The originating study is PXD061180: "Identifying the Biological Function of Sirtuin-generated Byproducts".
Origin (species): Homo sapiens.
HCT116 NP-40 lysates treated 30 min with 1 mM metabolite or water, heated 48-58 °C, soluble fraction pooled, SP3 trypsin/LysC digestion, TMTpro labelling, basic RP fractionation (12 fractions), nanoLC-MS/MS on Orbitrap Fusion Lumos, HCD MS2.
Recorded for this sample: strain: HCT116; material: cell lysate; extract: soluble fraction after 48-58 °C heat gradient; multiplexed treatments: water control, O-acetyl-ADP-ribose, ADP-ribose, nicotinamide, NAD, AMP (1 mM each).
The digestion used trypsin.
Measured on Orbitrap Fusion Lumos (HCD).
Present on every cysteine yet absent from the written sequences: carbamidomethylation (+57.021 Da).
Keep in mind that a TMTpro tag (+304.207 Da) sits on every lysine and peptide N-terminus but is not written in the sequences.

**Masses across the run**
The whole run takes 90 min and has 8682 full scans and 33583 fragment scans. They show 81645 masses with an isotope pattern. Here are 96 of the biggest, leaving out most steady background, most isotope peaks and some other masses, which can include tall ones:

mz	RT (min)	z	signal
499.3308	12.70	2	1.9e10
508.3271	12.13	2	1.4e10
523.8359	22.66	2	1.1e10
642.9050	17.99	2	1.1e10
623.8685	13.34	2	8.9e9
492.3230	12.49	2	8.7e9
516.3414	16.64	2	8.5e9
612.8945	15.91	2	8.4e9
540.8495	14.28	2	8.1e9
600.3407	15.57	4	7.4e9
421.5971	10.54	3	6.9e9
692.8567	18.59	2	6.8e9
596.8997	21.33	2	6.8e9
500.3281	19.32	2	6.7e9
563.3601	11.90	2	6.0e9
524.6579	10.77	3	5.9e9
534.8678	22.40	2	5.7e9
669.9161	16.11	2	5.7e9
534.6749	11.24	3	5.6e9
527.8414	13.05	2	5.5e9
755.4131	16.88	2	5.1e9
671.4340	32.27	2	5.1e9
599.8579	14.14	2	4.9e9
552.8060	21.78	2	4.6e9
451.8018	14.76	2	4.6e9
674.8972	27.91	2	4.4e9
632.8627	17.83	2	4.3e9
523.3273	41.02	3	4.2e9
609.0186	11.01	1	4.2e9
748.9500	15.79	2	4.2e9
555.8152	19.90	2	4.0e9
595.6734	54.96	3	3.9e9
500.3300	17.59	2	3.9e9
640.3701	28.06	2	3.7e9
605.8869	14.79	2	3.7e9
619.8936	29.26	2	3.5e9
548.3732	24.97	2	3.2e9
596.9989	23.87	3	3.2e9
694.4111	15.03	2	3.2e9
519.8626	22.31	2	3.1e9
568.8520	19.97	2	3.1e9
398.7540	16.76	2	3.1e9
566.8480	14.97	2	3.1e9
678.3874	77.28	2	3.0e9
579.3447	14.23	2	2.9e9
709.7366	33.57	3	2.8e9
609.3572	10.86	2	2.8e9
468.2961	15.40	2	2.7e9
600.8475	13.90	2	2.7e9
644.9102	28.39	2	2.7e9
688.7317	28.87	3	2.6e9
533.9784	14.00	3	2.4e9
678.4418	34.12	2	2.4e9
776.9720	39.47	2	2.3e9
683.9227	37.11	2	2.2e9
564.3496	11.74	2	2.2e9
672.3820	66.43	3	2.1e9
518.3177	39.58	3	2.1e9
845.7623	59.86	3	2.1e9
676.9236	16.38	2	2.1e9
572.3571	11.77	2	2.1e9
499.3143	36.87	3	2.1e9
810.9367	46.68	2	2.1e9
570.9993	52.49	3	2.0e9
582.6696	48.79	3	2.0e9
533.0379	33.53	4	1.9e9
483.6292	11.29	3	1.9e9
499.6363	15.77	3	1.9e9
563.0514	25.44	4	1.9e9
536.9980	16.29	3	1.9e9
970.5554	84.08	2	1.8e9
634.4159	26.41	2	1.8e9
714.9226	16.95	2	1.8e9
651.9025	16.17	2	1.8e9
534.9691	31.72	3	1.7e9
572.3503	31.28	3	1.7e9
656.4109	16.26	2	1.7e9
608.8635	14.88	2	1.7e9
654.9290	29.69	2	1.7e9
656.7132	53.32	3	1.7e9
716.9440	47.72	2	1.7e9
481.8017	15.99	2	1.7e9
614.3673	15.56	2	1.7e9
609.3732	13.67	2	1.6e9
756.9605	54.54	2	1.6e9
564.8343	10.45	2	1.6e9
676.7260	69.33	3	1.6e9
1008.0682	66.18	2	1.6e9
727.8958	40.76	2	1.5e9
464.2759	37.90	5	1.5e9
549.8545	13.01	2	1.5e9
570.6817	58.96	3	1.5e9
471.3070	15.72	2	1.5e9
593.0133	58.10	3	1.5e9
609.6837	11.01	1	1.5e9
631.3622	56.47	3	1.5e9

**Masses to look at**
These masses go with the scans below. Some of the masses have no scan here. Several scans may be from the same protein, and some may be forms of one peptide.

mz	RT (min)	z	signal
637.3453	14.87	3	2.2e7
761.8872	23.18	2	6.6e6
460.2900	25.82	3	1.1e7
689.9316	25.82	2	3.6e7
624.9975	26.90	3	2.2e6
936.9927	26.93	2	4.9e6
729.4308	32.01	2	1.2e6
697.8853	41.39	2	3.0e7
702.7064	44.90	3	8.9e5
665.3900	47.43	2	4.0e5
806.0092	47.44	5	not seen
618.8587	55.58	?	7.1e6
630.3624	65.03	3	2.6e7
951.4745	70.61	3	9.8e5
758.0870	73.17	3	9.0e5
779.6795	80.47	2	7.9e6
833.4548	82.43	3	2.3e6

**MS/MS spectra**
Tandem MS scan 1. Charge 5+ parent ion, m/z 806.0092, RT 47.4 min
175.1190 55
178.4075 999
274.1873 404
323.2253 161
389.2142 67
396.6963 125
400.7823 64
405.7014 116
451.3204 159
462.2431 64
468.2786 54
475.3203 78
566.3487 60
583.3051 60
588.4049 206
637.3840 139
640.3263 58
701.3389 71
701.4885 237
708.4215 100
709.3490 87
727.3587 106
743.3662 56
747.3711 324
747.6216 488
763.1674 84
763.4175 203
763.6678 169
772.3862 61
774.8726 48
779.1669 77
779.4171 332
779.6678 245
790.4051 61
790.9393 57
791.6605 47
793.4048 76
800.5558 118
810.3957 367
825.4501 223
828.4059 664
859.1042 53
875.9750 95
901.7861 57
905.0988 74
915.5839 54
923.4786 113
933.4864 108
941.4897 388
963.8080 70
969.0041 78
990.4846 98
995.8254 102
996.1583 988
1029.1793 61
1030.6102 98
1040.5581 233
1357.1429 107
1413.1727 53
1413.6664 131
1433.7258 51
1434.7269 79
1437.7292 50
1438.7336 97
Ranked matches: unidentified

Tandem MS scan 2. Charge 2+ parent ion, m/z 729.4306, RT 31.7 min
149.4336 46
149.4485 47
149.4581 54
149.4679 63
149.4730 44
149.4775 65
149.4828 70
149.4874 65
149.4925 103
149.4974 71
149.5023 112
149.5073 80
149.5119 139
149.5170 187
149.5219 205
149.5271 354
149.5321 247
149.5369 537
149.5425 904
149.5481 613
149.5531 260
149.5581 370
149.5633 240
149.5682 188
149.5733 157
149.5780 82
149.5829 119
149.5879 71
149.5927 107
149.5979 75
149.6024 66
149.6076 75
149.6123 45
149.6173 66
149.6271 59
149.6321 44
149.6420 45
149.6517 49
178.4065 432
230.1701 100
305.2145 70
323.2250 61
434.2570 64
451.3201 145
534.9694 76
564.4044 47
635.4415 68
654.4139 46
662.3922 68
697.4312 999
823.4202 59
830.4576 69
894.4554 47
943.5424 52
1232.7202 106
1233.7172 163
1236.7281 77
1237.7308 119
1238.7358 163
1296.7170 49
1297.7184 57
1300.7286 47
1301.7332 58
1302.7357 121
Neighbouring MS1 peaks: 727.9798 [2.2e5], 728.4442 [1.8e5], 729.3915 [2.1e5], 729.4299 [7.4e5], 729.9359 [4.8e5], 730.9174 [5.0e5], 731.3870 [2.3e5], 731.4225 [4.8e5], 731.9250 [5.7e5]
Ranked matches: {"EM[Oxidation]IEALK": "45%", "EM[Oxidation]LEALK": "45%"}
From: Interferon-induced protein with tetratricopeptide repeats 3 (IFIT3, O14879) (or a close relative)
Interpreted peaks (best match):
149.4336 46 ?
149.4485 47 ?
149.4581 54 ?
149.4679 63 ?
149.4730 44 ?
149.4775 65 ?
149.4828 70 ?
149.4874 65 ?
149.4925 103 ?
149.4974 71 ?
149.5023 112 ?
149.5073 80 ?
149.5119 139 ?
149.5170 187 ?
149.5219 205 ?
149.5271 354 ?
149.5321 247 ?
149.5369 537 ?
149.5425 904 ?
149.5481 613 ?
149.5531 260 ?
149.5581 370 ?
149.5633 240 ?
149.5682 188 ?
149.5733 157 ?
149.5780 82 ?
149.5829 119 ?
149.5879 71 ?
149.5927 107 ?
149.5979 75 ?
149.6024 66 ?
149.6076 75 ?
149.6123 45 ?
149.6173 66 ?
149.6271 59 ?
149.6321 44 ?
149.6420 45 ?
149.6517 49 ?
178.4065 432 ?
230.1701 100 ?
305.2145 70 tag ion
323.2250 61 ?
434.2570 64 b1+
451.3201 145 y1+
534.9694 76 ?
564.4044 47 y2+
635.4415 68 y3+
654.4139 46 ?
662.3922 68 ?
697.4312 999 parent-CH4SO++
823.4202 59 b4+
830.4576 69 b5-CH4SO+
894.4554 47 b5+
943.5424 52 b6-CH4SO+
1232.7202 106 ?
1233.7172 163 ?
1236.7281 77 ?
1237.7308 119 ?
1238.7358 163 ?
1296.7170 49 ?
1297.7184 57 ?
1300.7286 47 ?
1301.7332 58 ?
1302.7357 121 ?

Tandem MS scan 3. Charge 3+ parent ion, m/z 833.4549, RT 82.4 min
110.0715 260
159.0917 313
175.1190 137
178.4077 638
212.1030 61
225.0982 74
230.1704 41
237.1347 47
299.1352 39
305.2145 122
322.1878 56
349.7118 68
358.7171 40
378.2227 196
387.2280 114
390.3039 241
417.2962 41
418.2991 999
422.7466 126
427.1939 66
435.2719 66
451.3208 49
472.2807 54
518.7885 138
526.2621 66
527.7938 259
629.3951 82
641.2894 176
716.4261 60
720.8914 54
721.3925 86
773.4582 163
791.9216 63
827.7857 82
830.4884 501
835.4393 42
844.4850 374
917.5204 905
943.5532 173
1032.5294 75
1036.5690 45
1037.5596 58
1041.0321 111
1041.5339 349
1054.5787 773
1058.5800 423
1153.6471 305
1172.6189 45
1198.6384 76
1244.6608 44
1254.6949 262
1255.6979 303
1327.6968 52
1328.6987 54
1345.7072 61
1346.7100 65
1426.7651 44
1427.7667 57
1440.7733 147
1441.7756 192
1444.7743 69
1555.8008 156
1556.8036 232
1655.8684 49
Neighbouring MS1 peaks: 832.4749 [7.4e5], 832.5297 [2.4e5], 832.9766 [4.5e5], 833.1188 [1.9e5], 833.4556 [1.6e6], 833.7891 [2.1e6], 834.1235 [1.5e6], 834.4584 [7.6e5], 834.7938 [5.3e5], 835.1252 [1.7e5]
Ranked matches: {"IPNSGAVDWTVHSGPQLLFR": "99%"}
From: Dual specificity mitogen-activated protein kinase kinase 5 (MAP2K5, Q13163)
Interpreted peaks:
110.0715 260 imm H
159.0917 313 imm W
175.1190 137 y1+
178.4077 638 ?
212.1030 61 internal PN
225.0982 74 internal HS
230.1704 41 ?
237.1347 47 internal VH
299.1352 39 internal PNS
305.2145 122 tag ion
322.1878 56 y2+
349.7118 68 ?
358.7171 40 ?
378.2227 196 ?
387.2280 114 ?
390.3039 241 a1+
417.2962 41 ?
418.2991 999 b1+
422.7466 126 ?
427.1939 66 internal PNSGA
435.2719 66 y3+
451.3208 49 ?
472.2807 54 ?
518.7885 138 y9-H2O++
526.2621 66 internal PNSGAV
527.7938 259 y9++
629.3951 82 b3+
641.2894 176 ?
716.4261 60 b4+
720.8914 54 y12++
721.3925 86 y12++ isotope
773.4582 163 ?
791.9216 63 ?
827.7857 82 parent-NH3+++
830.4884 501 y7+
835.4393 42 ?
844.4850 374 b6+
917.5204 905 y8+
943.5532 173 b7+
1032.5294 75 ?
1036.5690 45 y9-H2O+
1037.5596 58 y9-NH3+
1041.0321 111 y19++
1041.5339 349 ?
1054.5787 773 y9+
1058.5800 423 b8+
1153.6471 305 y10+
1172.6189 45 ?
1198.6384 76 ?
1244.6608 44 b9+
1254.6949 262 y11+
1255.6979 303 y11+ isotope
1327.6968 52 b10-H2O+
1328.6987 54 b10-H2O+ isotope
1345.7072 61 b10+
1346.7100 65 b10+ isotope
1426.7651 44 b11-H2O+
1427.7667 57 b11-H2O+ isotope
1440.7733 147 y12+
1441.7756 192 y12+ isotope
1444.7743 69 b11+
1555.8008 156 y13+
1556.8036 232 y13+ isotope
1655.8684 49 ?

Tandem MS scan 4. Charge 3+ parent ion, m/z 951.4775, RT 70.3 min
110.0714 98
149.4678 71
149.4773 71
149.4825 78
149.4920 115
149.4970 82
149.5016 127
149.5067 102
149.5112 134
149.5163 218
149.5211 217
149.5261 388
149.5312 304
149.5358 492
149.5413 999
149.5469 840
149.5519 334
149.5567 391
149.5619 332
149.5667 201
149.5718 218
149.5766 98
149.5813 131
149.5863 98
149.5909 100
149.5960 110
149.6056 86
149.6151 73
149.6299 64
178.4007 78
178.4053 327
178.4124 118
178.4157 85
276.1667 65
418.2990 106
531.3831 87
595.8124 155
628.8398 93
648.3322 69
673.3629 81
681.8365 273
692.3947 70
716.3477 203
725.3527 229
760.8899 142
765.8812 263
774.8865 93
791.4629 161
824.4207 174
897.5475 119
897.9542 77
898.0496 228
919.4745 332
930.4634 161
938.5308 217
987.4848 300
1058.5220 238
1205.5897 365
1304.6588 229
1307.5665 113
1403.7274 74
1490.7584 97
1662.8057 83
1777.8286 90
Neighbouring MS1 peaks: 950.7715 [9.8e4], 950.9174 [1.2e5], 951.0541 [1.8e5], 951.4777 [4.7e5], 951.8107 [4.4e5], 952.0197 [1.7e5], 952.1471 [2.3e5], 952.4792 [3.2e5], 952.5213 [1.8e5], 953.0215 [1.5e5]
Ranked matches: {"Q[Ammonia-loss]YLVFHDGDSVVFAGPAGNSVETR": "70%"}
From: Acylamino-acid-releasing enzyme (APEH, P13798), if the peptide is right
Interpreted peaks:
110.0714 98 imm H
149.4678 71 ?
149.4773 71 ?
149.4825 78 ?
149.4920 115 ?
149.4970 82 ?
149.5016 127 ?
149.5067 102 ?
149.5112 134 ?
149.5163 218 ?
149.5211 217 ?
149.5261 388 ?
149.5312 304 ?
149.5358 492 ?
149.5413 999 ?
149.5469 840 ?
149.5519 334 ?
149.5567 391 ?
149.5619 332 ?
149.5667 201 ?
149.5718 218 ?
149.5766 98 ?
149.5813 131 ?
149.5863 98 ?
149.5909 100 ?
149.5960 110 ?
149.6056 86 ?
149.6151 73 ?
149.6299 64 ?
178.4007 78 ?
178.4053 327 ?
178.4124 118 ?
178.4157 85 ?
276.1667 65 y2+
418.2990 106 ?
531.3831 87 ?
595.8124 155 b7++
628.8398 93 ?
648.3322 69 ?
673.3629 81 ?
681.8365 273 b9++
692.3947 70 b3+
716.3477 203 b10-H2O++
725.3527 229 b10++
760.8899 142 ?
765.8812 263 b11-H2O++
774.8865 93 b11++
791.4629 161 b4+
824.4207 174 b12++
897.5475 119 ?
897.9542 77 b13++
898.0496 228 ?
919.4745 332 ?
930.4634 161 y9+
938.5308 217 b5+
987.4848 300 y10+
1058.5220 238 y11+
1205.5897 365 y12+
1304.6588 229 y13+
1307.5665 113 ?
1403.7274 74 y14+
1490.7584 97 y15+
1662.8057 83 y17+
1777.8286 90 y18+

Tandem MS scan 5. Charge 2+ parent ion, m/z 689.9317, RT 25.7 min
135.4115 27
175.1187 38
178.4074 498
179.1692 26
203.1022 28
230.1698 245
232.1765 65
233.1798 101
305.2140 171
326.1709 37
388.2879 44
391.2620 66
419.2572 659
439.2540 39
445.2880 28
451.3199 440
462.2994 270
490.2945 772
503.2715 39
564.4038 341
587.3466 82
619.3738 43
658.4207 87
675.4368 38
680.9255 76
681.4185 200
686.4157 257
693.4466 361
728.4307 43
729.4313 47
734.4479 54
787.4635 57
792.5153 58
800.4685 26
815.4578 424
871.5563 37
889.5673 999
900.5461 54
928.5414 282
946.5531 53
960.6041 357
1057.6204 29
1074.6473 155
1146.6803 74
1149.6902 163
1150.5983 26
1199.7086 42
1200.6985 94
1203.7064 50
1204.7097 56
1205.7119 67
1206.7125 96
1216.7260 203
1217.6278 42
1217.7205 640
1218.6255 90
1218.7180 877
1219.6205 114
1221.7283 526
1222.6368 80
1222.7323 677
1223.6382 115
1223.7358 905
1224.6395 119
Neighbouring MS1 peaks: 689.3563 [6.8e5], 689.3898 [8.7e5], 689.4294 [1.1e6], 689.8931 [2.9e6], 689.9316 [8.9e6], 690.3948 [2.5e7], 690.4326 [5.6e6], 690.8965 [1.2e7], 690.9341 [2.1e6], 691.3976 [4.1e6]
Ranked matches: {"NAPVELK": "99%"}
From: 26S proteasome non-ATPase regulatory subunit 5 (PSMD5, Q16401)
Interpreted peaks:
135.4115 27 ?
175.1187 38 ?
178.4074 498 ?
179.1692 26 ?
203.1022 28 ?
230.1698 245 ?
232.1765 65 ?
233.1798 101 ?
305.2140 171 tag ion
326.1709 37 internal PVE
388.2879 44 ?
391.2620 66 a1+
419.2572 659 b1+
439.2540 39 internal PVEL
445.2880 28 y5++
451.3199 440 y1+
462.2994 270 a2+
490.2945 772 b2+
503.2715 39 ?
564.4038 341 y2+
587.3466 82 b3+
619.3738 43 ?
658.4207 87 a4+
675.4368 38 y3-H2O+
680.9255 76 parent-H2O++
681.4185 200 parent-NH3++
686.4157 257 b4+
693.4466 361 y3+
728.4307 43 ?
729.4313 47 ?
734.4479 54 ?
787.4635 57 a5+
792.5153 58 y4+
800.4685 26 ?
815.4578 424 b5+
871.5563 37 y5-H2O+
889.5673 999 y5+
900.5461 54 a6+
928.5414 282 b6+
946.5531 53 ?
960.6041 357 y6+
1057.6204 29 ?
1074.6473 155 ?
1146.6803 74 ?
1149.6902 163 ?
1150.5983 26 ?
1199.7086 42 ?
1200.6985 94 ?
1203.7064 50 ?
1204.7097 56 ?
1205.7119 67 ?
1206.7125 96 ?
1216.7260 203 ?
1217.6278 42 ?
1217.7205 640 ?
1218.6255 90 ?
1218.7180 877 ?
1219.6205 114 ?
1221.7283 526 ?
1222.6368 80 ?
1222.7323 677 ?
1223.6382 115 ?
1223.7358 905 ?
1224.6395 119 ?

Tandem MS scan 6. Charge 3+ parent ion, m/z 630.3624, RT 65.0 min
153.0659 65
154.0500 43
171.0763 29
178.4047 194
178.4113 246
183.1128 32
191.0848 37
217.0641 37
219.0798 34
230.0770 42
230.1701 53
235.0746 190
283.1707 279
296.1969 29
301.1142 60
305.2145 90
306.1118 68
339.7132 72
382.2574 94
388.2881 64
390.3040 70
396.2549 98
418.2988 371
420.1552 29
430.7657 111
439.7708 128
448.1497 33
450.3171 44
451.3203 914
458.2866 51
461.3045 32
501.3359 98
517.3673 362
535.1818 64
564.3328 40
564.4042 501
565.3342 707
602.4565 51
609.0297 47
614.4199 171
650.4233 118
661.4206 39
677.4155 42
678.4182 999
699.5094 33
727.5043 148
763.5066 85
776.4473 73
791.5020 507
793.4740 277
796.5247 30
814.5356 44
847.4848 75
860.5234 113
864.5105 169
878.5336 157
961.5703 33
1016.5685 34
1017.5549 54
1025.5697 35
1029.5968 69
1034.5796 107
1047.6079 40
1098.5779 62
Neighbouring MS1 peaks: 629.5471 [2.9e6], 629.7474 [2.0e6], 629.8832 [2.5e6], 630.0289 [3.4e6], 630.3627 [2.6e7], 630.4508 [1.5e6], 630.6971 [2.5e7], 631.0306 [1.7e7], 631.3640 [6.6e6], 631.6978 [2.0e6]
Ranked matches: {"LM[Oxidation]LISM[Oxidation]ANDLK": "99%"}
From: Dehydrogenase/reductase SDR family member 7 (DHRS7, Q9Y394)
Interpreted peaks:
153.0659 65 ?
154.0500 43 ?
171.0763 29 ?
178.4047 194 ?
178.4113 246 ?
183.1128 32 ?
191.0848 37 internal M[Oxidation]A-CO
217.0641 37 internal SM[Oxidation]-H2O
219.0798 34 internal M[Oxidation]A
230.0770 42 internal ND
230.1701 53 ?
235.0746 190 internal SM[Oxidation]
283.1707 279 ?
296.1969 29 ?
301.1142 60 internal AND
305.2145 90 tag ion
306.1118 68 internal SM[Oxidation]A
339.7132 72 ?
382.2574 94 ?
388.2881 64 ?
390.3040 70 a1+
396.2549 98 ?
418.2988 371 b1+
420.1552 29 internal SM[Oxidation]AN
430.7657 111 ?
439.7708 128 ?
448.1497 33 internal M[Oxidation]AND
450.3171 44 ?
451.3203 914 y1+
458.2866 51 ?
461.3045 32 ?
501.3359 98 b2-CH4SO+
517.3673 362 ?
535.1818 64 ?
564.3328 40 ?
564.4042 501 y2+
565.3342 707 b2+
602.4565 51 ?
609.0297 47 parent-CH4SO+++
614.4199 171 b3-CH4SO+
650.4233 118 a3+
661.4206 39 y3-H2O+
677.4155 42 ?
678.4182 999 b3+
699.5094 33 ?
727.5043 148 b4-CH4SO+
763.5066 85 a4+
776.4473 73 y4-NH3+
791.5020 507 b4+
793.4740 277 y4+
796.5247 30 ?
814.5356 44 b5-CH4SO+
847.4848 75 y5-NH3+
860.5234 113 b5-H2O+
864.5105 169 y5+
878.5336 157 b5+
961.5703 33 b6-CH4SO+
1016.5685 34 ?
1017.5549 54 ?
1025.5697 35 b6+
1029.5968 69 ?
1034.5796 107 y7-CH4SO+
1047.6079 40 ?
1098.5779 62 y7+

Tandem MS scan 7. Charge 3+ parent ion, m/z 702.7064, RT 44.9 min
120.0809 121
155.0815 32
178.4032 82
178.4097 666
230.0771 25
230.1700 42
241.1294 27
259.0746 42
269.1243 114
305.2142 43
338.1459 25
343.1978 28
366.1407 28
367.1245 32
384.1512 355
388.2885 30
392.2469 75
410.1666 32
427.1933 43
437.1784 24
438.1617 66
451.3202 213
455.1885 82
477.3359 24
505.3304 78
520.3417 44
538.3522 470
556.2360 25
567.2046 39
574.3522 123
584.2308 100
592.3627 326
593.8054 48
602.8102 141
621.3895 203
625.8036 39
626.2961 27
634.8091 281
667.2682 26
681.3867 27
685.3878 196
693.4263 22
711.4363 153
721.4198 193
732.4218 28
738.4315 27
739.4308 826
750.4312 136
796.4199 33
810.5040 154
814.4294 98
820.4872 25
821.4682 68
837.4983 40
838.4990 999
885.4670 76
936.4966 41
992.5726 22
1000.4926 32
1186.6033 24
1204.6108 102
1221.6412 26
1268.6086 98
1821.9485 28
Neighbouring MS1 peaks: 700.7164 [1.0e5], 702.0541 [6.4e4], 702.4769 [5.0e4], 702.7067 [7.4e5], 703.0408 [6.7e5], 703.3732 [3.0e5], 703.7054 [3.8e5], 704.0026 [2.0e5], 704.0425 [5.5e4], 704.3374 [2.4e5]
Ranked matches: {"SLSFVPGNDAEM[Oxidation]SK": "99%"}
From: AT-rich interactive domain-containing protein 1B (ARID1B, Q8NFD5)
Interpreted peaks:
120.0809 121 imm F
155.0815 32 internal PG
178.4032 82 ?
178.4097 666 ?
230.0771 25 internal ND
230.1700 42 ?
241.1294 27 ?
259.0746 42 ?
269.1243 114 internal PGN
305.2142 43 tag ion
338.1459 25 ?
343.1978 28 y3++
366.1407 28 ?
367.1245 32 ?
384.1512 355 internal PGND
388.2885 30 ?
392.2469 75 b1+
410.1666 32 ?
427.1933 43 ?
437.1784 24 ?
438.1617 66 ?
451.3202 213 y1+
455.1885 82 internal PGNDA
477.3359 24 a2+
505.3304 78 b2+
520.3417 44 y2-H2O+
538.3522 470 y2+
556.2360 25 ?
567.2046 39 ?
574.3522 123 b3-H2O+
584.2308 100 internal PGNDAE
592.3627 326 b3+
593.8054 48 ?
602.8102 141 y9-CH4SO++
621.3895 203 y3-CH4SO+
625.8036 39 y9-H2O++
626.2961 27 y9-NH3++
634.8091 281 y9++
667.2682 26 ?
681.3867 27 ?
685.3878 196 y3+
693.4263 22 ?
711.4363 153 a4+
721.4198 193 b4-H2O+
732.4218 28 ?
738.4315 27 ?
739.4308 826 b4+
750.4312 136 y4-CH4SO+
796.4199 33 y4-H2O+
810.5040 154 a5+
814.4294 98 y4+
820.4872 25 b5-H2O+
821.4682 68 y5-CH4SO+
837.4983 40 ?
838.4990 999 b5+
885.4670 76 y5+
936.4966 41 y6-CH4SO+
992.5726 22 b7+
1000.4926 32 y6+
1186.6033 24 ?
1204.6108 102 b9-NH3+
1221.6412 26 b9+
1268.6086 98 y9+
1821.9485 28 ?

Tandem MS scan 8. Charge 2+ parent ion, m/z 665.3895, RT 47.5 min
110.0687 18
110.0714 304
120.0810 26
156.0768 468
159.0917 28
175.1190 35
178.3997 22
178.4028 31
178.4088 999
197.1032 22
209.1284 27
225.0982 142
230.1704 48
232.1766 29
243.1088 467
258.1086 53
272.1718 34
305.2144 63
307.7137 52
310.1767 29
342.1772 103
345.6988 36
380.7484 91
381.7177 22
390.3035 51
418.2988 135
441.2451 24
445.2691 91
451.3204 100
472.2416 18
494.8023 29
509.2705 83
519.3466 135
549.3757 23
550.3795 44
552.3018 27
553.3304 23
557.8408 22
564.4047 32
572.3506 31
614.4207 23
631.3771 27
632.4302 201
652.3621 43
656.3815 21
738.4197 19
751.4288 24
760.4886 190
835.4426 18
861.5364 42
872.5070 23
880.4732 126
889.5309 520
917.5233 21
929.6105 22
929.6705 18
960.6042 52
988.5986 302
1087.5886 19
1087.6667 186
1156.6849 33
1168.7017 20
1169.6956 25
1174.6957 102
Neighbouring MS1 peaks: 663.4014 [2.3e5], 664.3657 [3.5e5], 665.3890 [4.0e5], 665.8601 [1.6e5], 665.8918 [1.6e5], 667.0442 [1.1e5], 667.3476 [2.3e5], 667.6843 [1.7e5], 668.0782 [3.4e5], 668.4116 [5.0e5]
Ranked matches: {"ITLQEVVSH": "99%"}
From: Ras GTPase-activating-like protein IQGAP3 (IQGAP3, Q86VI3)
Interpreted peaks:
110.0687 18 ?
110.0714 304 imm H
120.0810 26 ?
156.0768 468 y1+
159.0917 28 ?
175.1190 35 ?
178.3997 22 ?
178.4028 31 ?
178.4088 999 ?
197.1032 22 ?
209.1284 27 ?
225.0982 142 y2-H2O+
230.1704 48 ?
232.1766 29 ?
243.1088 467 y2+
258.1086 53 internal QE
272.1718 34 ?
305.2144 63 tag ion
307.7137 52 ?
310.1767 29 ?
342.1772 103 y3+
345.6988 36 ?
380.7484 91 ?
381.7177 22 ?
390.3035 51 a1+
418.2988 135 b1+
441.2451 24 y4+
445.2691 91 ?
451.3204 100 ?
472.2416 18 internal TLQE
494.8023 29 ?
509.2705 83 ?
519.3466 135 b2+
549.3757 23 ?
550.3795 44 ?
552.3018 27 ?
553.3304 23 ?
557.8408 22 ?
564.4047 32 ?
572.3506 31 ?
614.4207 23 b3-H2O+
631.3771 27 ?
632.4302 201 b3+
652.3621 43 ?
656.3815 21 parent-H2O++
738.4197 19 ?
751.4288 24 ?
760.4886 190 b4+
835.4426 18 ?
861.5364 42 a5+
872.5070 23 b5-NH3+
880.4732 126 ?
889.5309 520 b5+
917.5233 21 ?
929.6105 22 ?
929.6705 18 ?
960.6042 52 a6+
988.5986 302 b6+
1087.5886 19 ?
1087.6667 186 b7+
1156.6849 33 b8-H2O+
1168.7017 20 ?
1169.6956 25 ?
1174.6957 102 b8+

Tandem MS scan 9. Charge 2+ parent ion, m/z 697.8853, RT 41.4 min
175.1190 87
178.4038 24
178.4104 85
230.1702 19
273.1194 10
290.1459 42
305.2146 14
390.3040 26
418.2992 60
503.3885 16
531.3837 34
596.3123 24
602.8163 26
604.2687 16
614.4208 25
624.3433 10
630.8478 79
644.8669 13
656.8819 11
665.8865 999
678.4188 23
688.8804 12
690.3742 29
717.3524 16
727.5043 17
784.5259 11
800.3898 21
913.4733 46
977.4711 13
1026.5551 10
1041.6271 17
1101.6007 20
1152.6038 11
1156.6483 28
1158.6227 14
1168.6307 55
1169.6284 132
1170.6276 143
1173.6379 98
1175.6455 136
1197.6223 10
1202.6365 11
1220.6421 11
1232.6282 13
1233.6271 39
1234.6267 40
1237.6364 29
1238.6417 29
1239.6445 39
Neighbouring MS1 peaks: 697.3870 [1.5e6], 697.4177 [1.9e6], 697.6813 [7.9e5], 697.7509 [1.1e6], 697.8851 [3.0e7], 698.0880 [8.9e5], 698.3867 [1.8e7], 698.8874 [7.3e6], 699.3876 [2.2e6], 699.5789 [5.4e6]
Ranked matches: {"LLM[Oxidation]LGQEDR": "85%"}
From: Acylamino-acid-releasing enzyme (APEH, P13798)
Interpreted peaks:
175.1190 87 y1+
178.4038 24 ?
178.4104 85 ?
230.1702 19 ?
273.1194 10 y2-NH3+
290.1459 42 y2+
305.2146 14 tag ion
390.3040 26 a1+
418.2992 60 b1+
503.3885 16 a2+
531.3837 34 b2+
596.3123 24 ?
602.8163 26 ?
604.2687 16 y5+
614.4208 25 b3-CH4SO+
624.3433 10 ?
630.8478 79 ?
644.8669 13 ?
656.8819 11 ?
665.8865 999 parent-CH4SO++
678.4188 23 b3+
688.8804 12 parent-H2O++
690.3742 29 ?
717.3524 16 y6+
727.5043 17 b4-CH4SO+
784.5259 11 b5-CH4SO+
800.3898 21 y7-CH4SO+
913.4733 46 y8-CH4SO+
977.4711 13 y8+
1026.5551 10 ?
1041.6271 17 b7-CH4SO+
1101.6007 20 ?
1152.6038 11 ?
1156.6483 28 b8-CH4SO+
1158.6227 14 ?
1168.6307 55 ?
1169.6284 132 ?
1170.6276 143 ?
1173.6379 98 ?
1175.6455 136 ?
1197.6223 10 ?
1202.6365 11 b8-H2O+
1220.6421 11 b8+
1232.6282 13 ?
1233.6271 39 ?
1234.6267 40 ?
1237.6364 29 ?
1238.6417 29 ?
1239.6445 39 ?

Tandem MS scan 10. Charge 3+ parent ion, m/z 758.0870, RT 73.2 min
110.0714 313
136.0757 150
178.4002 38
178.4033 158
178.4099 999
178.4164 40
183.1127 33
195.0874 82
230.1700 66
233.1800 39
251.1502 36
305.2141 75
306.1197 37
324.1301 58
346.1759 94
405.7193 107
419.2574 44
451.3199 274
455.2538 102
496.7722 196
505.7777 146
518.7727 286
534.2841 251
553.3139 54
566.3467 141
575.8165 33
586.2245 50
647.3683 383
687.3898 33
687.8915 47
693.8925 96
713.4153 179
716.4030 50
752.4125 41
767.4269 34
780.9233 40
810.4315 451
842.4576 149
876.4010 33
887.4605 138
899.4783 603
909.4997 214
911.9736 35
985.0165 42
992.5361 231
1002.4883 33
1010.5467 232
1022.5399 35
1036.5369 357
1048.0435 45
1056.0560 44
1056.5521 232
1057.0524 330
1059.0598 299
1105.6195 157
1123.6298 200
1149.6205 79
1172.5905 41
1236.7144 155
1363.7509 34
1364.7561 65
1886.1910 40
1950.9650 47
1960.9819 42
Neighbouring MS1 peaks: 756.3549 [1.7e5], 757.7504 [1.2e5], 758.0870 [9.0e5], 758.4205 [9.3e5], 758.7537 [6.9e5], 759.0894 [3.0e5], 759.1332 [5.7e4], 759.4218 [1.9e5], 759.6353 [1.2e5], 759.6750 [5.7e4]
Ranked matches: {"NDIYVTLIHGEFDK": "99%"}
From: Dedicator of cytokinesis protein 5 (DOCK5, Q9H7D0)
Interpreted peaks:
110.0714 313 imm H
136.0757 150 imm Y
178.4002 38 ?
178.4033 158 ?
178.4099 999 ?
178.4164 40 ?
183.1127 33 ?
195.0874 82 internal HG
230.1700 66 ?
233.1800 39 ?
251.1502 36 internal IH
305.2141 75 tag ion
306.1197 37 internal HGE-H2O
324.1301 58 internal HGE
346.1759 94 ?
405.7193 107 ?
419.2574 44 b1+
451.3199 274 y1+
455.2538 102 ?
496.7722 196 ?
505.7777 146 ?
518.7727 286 y6++
534.2841 251 b2+
553.3139 54 ?
566.3467 141 y2+
575.8165 33 ?
586.2245 50 ?
647.3683 383 b3+
687.3898 33 b9++
687.8915 47 b9++ isotope
693.8925 96 ?
713.4153 179 y3+
716.4030 50 ?
752.4125 41 parent-NH3+++
767.4269 34 ?
780.9233 40 ?
810.4315 451 b4+
842.4576 149 y4+
876.4010 33 ?
887.4605 138 ?
899.4783 603 y5+
909.4997 214 b5+
911.9736 35 ?
985.0165 42 ?
992.5361 231 b6-H2O+
1002.4883 33 ?
1010.5467 232 b6+
1022.5399 35 ?
1036.5369 357 y6+
1048.0435 45 ?
1056.0560 44 ?
1056.5521 232 ?
1057.0524 330 ?
1059.0598 299 ?
1105.6195 157 b7-H2O+
1123.6298 200 b7+
1149.6205 79 y7+
1172.5905 41 ?
1236.7144 155 b8+
1363.7509 34 y9+
1364.7561 65 ?
1886.1910 40 ?
1950.9650 47 ?
1960.9819 42 ?

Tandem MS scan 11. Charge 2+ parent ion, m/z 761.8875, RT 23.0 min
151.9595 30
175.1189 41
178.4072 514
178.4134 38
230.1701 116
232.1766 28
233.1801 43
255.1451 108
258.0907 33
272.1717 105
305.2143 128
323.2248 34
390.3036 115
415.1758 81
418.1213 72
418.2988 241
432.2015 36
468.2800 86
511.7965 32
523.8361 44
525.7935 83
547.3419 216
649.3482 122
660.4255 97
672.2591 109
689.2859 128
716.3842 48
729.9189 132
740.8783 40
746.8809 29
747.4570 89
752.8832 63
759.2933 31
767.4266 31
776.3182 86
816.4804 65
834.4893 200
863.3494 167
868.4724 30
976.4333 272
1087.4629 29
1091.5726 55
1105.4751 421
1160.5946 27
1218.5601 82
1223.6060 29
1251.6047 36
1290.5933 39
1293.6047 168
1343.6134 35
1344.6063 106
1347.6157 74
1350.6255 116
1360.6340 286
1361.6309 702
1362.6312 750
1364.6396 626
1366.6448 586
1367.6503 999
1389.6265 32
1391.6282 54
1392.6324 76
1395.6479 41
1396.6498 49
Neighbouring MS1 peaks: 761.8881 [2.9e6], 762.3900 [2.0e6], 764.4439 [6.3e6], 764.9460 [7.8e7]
Ranked matches: {"IEISSPCCPR": "99%"}
From: Keratinocyte proline-rich protein (KPRP, Q5T749) (or a close relative), a common contaminant
Interpreted peaks:
151.9595 30 ?
175.1189 41 y1+
178.4072 514 ?
178.4134 38 ?
230.1701 116 ?
232.1766 28 ?
233.1801 43 ?
255.1451 108 y2-NH3+
258.0907 33 ?
272.1717 105 y2+
305.2143 128 tag ion
323.2248 34 ?
390.3036 115 a1+
415.1758 81 y3-NH3+
418.1213 72 internal PCC
418.2988 241 b1+
432.2015 36 y3+
468.2800 86 ?
511.7965 32 ?
523.8361 44 ?
525.7935 83 ?
547.3419 216 b2+
649.3482 122 ?
660.4255 97 b3+
672.2591 109 y5-NH3+
689.2859 128 y5+
716.3842 48 ?
729.9189 132 ?
740.8783 40 ?
746.8809 29 ?
747.4570 89 b4+
752.8832 63 parent-H2O++
759.2933 31 y6-NH3+
767.4266 31 ?
776.3182 86 y6+
816.4804 65 b5-H2O+
834.4893 200 b5+
863.3494 167 y7+
868.4724 30 ?
976.4333 272 y8+
1087.4629 29 y9-H2O+
1091.5726 55 b7+
1105.4751 421 y9+
1160.5946 27 ?
1218.5601 82 ?
1223.6060 29 a8+
1251.6047 36 b8+
1290.5933 39 ?
1293.6047 168 ?
1343.6134 35 ?
1344.6063 106 ?
1347.6157 74 ?
1350.6255 116 ?
1360.6340 286 ?
1361.6309 702 ?
1362.6312 750 ?
1364.6396 626 ?
1366.6448 586 ?
1367.6503 999 ?
1389.6265 32 ?
1391.6282 54 ?
1392.6324 76 ?
1395.6479 41 ?
1396.6498 49 ?

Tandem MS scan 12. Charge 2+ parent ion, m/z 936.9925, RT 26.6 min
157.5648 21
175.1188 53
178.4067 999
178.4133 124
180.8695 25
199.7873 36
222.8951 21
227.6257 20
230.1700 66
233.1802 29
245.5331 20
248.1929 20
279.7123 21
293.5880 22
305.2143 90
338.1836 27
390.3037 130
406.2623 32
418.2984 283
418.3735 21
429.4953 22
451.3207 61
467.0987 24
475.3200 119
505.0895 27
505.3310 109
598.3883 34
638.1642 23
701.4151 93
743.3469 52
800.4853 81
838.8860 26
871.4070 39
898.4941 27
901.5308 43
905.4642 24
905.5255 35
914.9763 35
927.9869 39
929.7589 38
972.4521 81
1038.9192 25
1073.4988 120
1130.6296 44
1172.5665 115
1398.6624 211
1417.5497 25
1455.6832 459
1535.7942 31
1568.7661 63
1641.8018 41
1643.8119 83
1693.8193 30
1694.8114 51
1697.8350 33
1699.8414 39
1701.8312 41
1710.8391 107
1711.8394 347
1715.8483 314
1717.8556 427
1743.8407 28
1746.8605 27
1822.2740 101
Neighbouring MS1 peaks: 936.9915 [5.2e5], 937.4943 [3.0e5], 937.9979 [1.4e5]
Ranked matches: {"LGPEVTTQYGGQYR": "99%"}
From: Acylamino-acid-releasing enzyme (APEH, P13798)
Interpreted peaks:
157.5648 21 ?
175.1188 53 y1+
178.4067 999 ?
178.4133 124 ?
180.8695 25 ?
199.7873 36 ?
222.8951 21 ?
227.6257 20 ?
230.1700 66 ?
233.1802 29 ?
245.5331 20 ?
248.1929 20 ?
279.7123 21 ?
293.5880 22 ?
305.2143 90 tag ion
338.1836 27 y2+
390.3037 130 a1+
406.2623 32 ?
418.2984 283 b1+
418.3735 21 ?
429.4953 22 ?
451.3207 61 ?
467.0987 24 ?
475.3200 119 b2+
505.0895 27 ?
505.3310 109 ?
598.3883 34 ?
638.1642 23 ?
701.4151 93 b4+
743.3469 52 y6+
800.4853 81 b5+
838.8860 26 ?
871.4070 39 y7+
898.4941 27 ?
901.5308 43 b6+
905.4642 24 ?
905.5255 35 ?
914.9763 35 ?
927.9869 39 parent-H2O++
929.7589 38 ?
972.4521 81 y8+
1038.9192 25 ?
1073.4988 120 y9+
1130.6296 44 b8+
1172.5665 115 y10+
1398.6624 211 y12+
1417.5497 25 ?
1455.6832 459 y13+
1535.7942 31 b12+
1568.7661 63 ?
1641.8018 41 ?
1643.8119 83 ?
1693.8193 30 ?
1694.8114 51 ?
1697.8350 33 ?
1699.8414 39 ?
1701.8312 41 ?
1710.8391 107 ?
1711.8394 347 ?
1715.8483 314 ?
1717.8556 427 ?
1743.8407 28 ?
1746.8605 27 ?
1822.2740 101 ?

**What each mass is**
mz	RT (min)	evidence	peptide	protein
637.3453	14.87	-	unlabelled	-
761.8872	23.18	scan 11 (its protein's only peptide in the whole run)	IEISSPCCPR	KPRP (or a close relative), a contaminant (rests on one peptide)
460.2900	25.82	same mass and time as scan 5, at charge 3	NAPVELK	PSMD5
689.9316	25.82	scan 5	NAPVELK	PSMD5
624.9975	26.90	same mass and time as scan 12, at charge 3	LGPEVTTQYGGQYR	APEH
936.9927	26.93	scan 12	LGPEVTTQYGGQYR	APEH
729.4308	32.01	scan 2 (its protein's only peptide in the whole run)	EM[Oxidation]IEALK (I or L uncertain)	IFIT3 (or a close relative) (rests on one peptide)
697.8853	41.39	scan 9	LLM[Oxidation]LGQEDR	APEH
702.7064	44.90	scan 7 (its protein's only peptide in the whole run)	SLSFVPGNDAEM[Oxidation]SK	ARID1B (rests on one peptide)
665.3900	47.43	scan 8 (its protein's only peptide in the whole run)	ITLQEVVSH	IQGAP3 (rests on one peptide)
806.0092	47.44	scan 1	unlabelled	-
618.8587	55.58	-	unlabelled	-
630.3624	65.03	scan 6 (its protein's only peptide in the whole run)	LM[Oxidation]LISM[Oxidation]ANDLK	DHRS7 (rests on one peptide)
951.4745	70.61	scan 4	Q[Ammonia-loss]YLVFHDGDSVVFAGPAGNSVETR (uncertain)	APEH, if the peptide is right
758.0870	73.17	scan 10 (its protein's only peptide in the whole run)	NDIYVTLIHGEFDK	DOCK5 (rests on one peptide)
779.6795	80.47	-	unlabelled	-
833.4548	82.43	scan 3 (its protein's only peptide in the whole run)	IPNSGAVDWTVHSGPQLLFR	MAP2K5 (rests on one peptide)

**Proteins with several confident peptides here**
- Scans 9 and 12: 2 peptides of Acylamino-acid-releasing enzyme (APEH, P13798). These scans cover residues 31-44 and 668-676 of its 732 residues. Scan 4 may belong here too.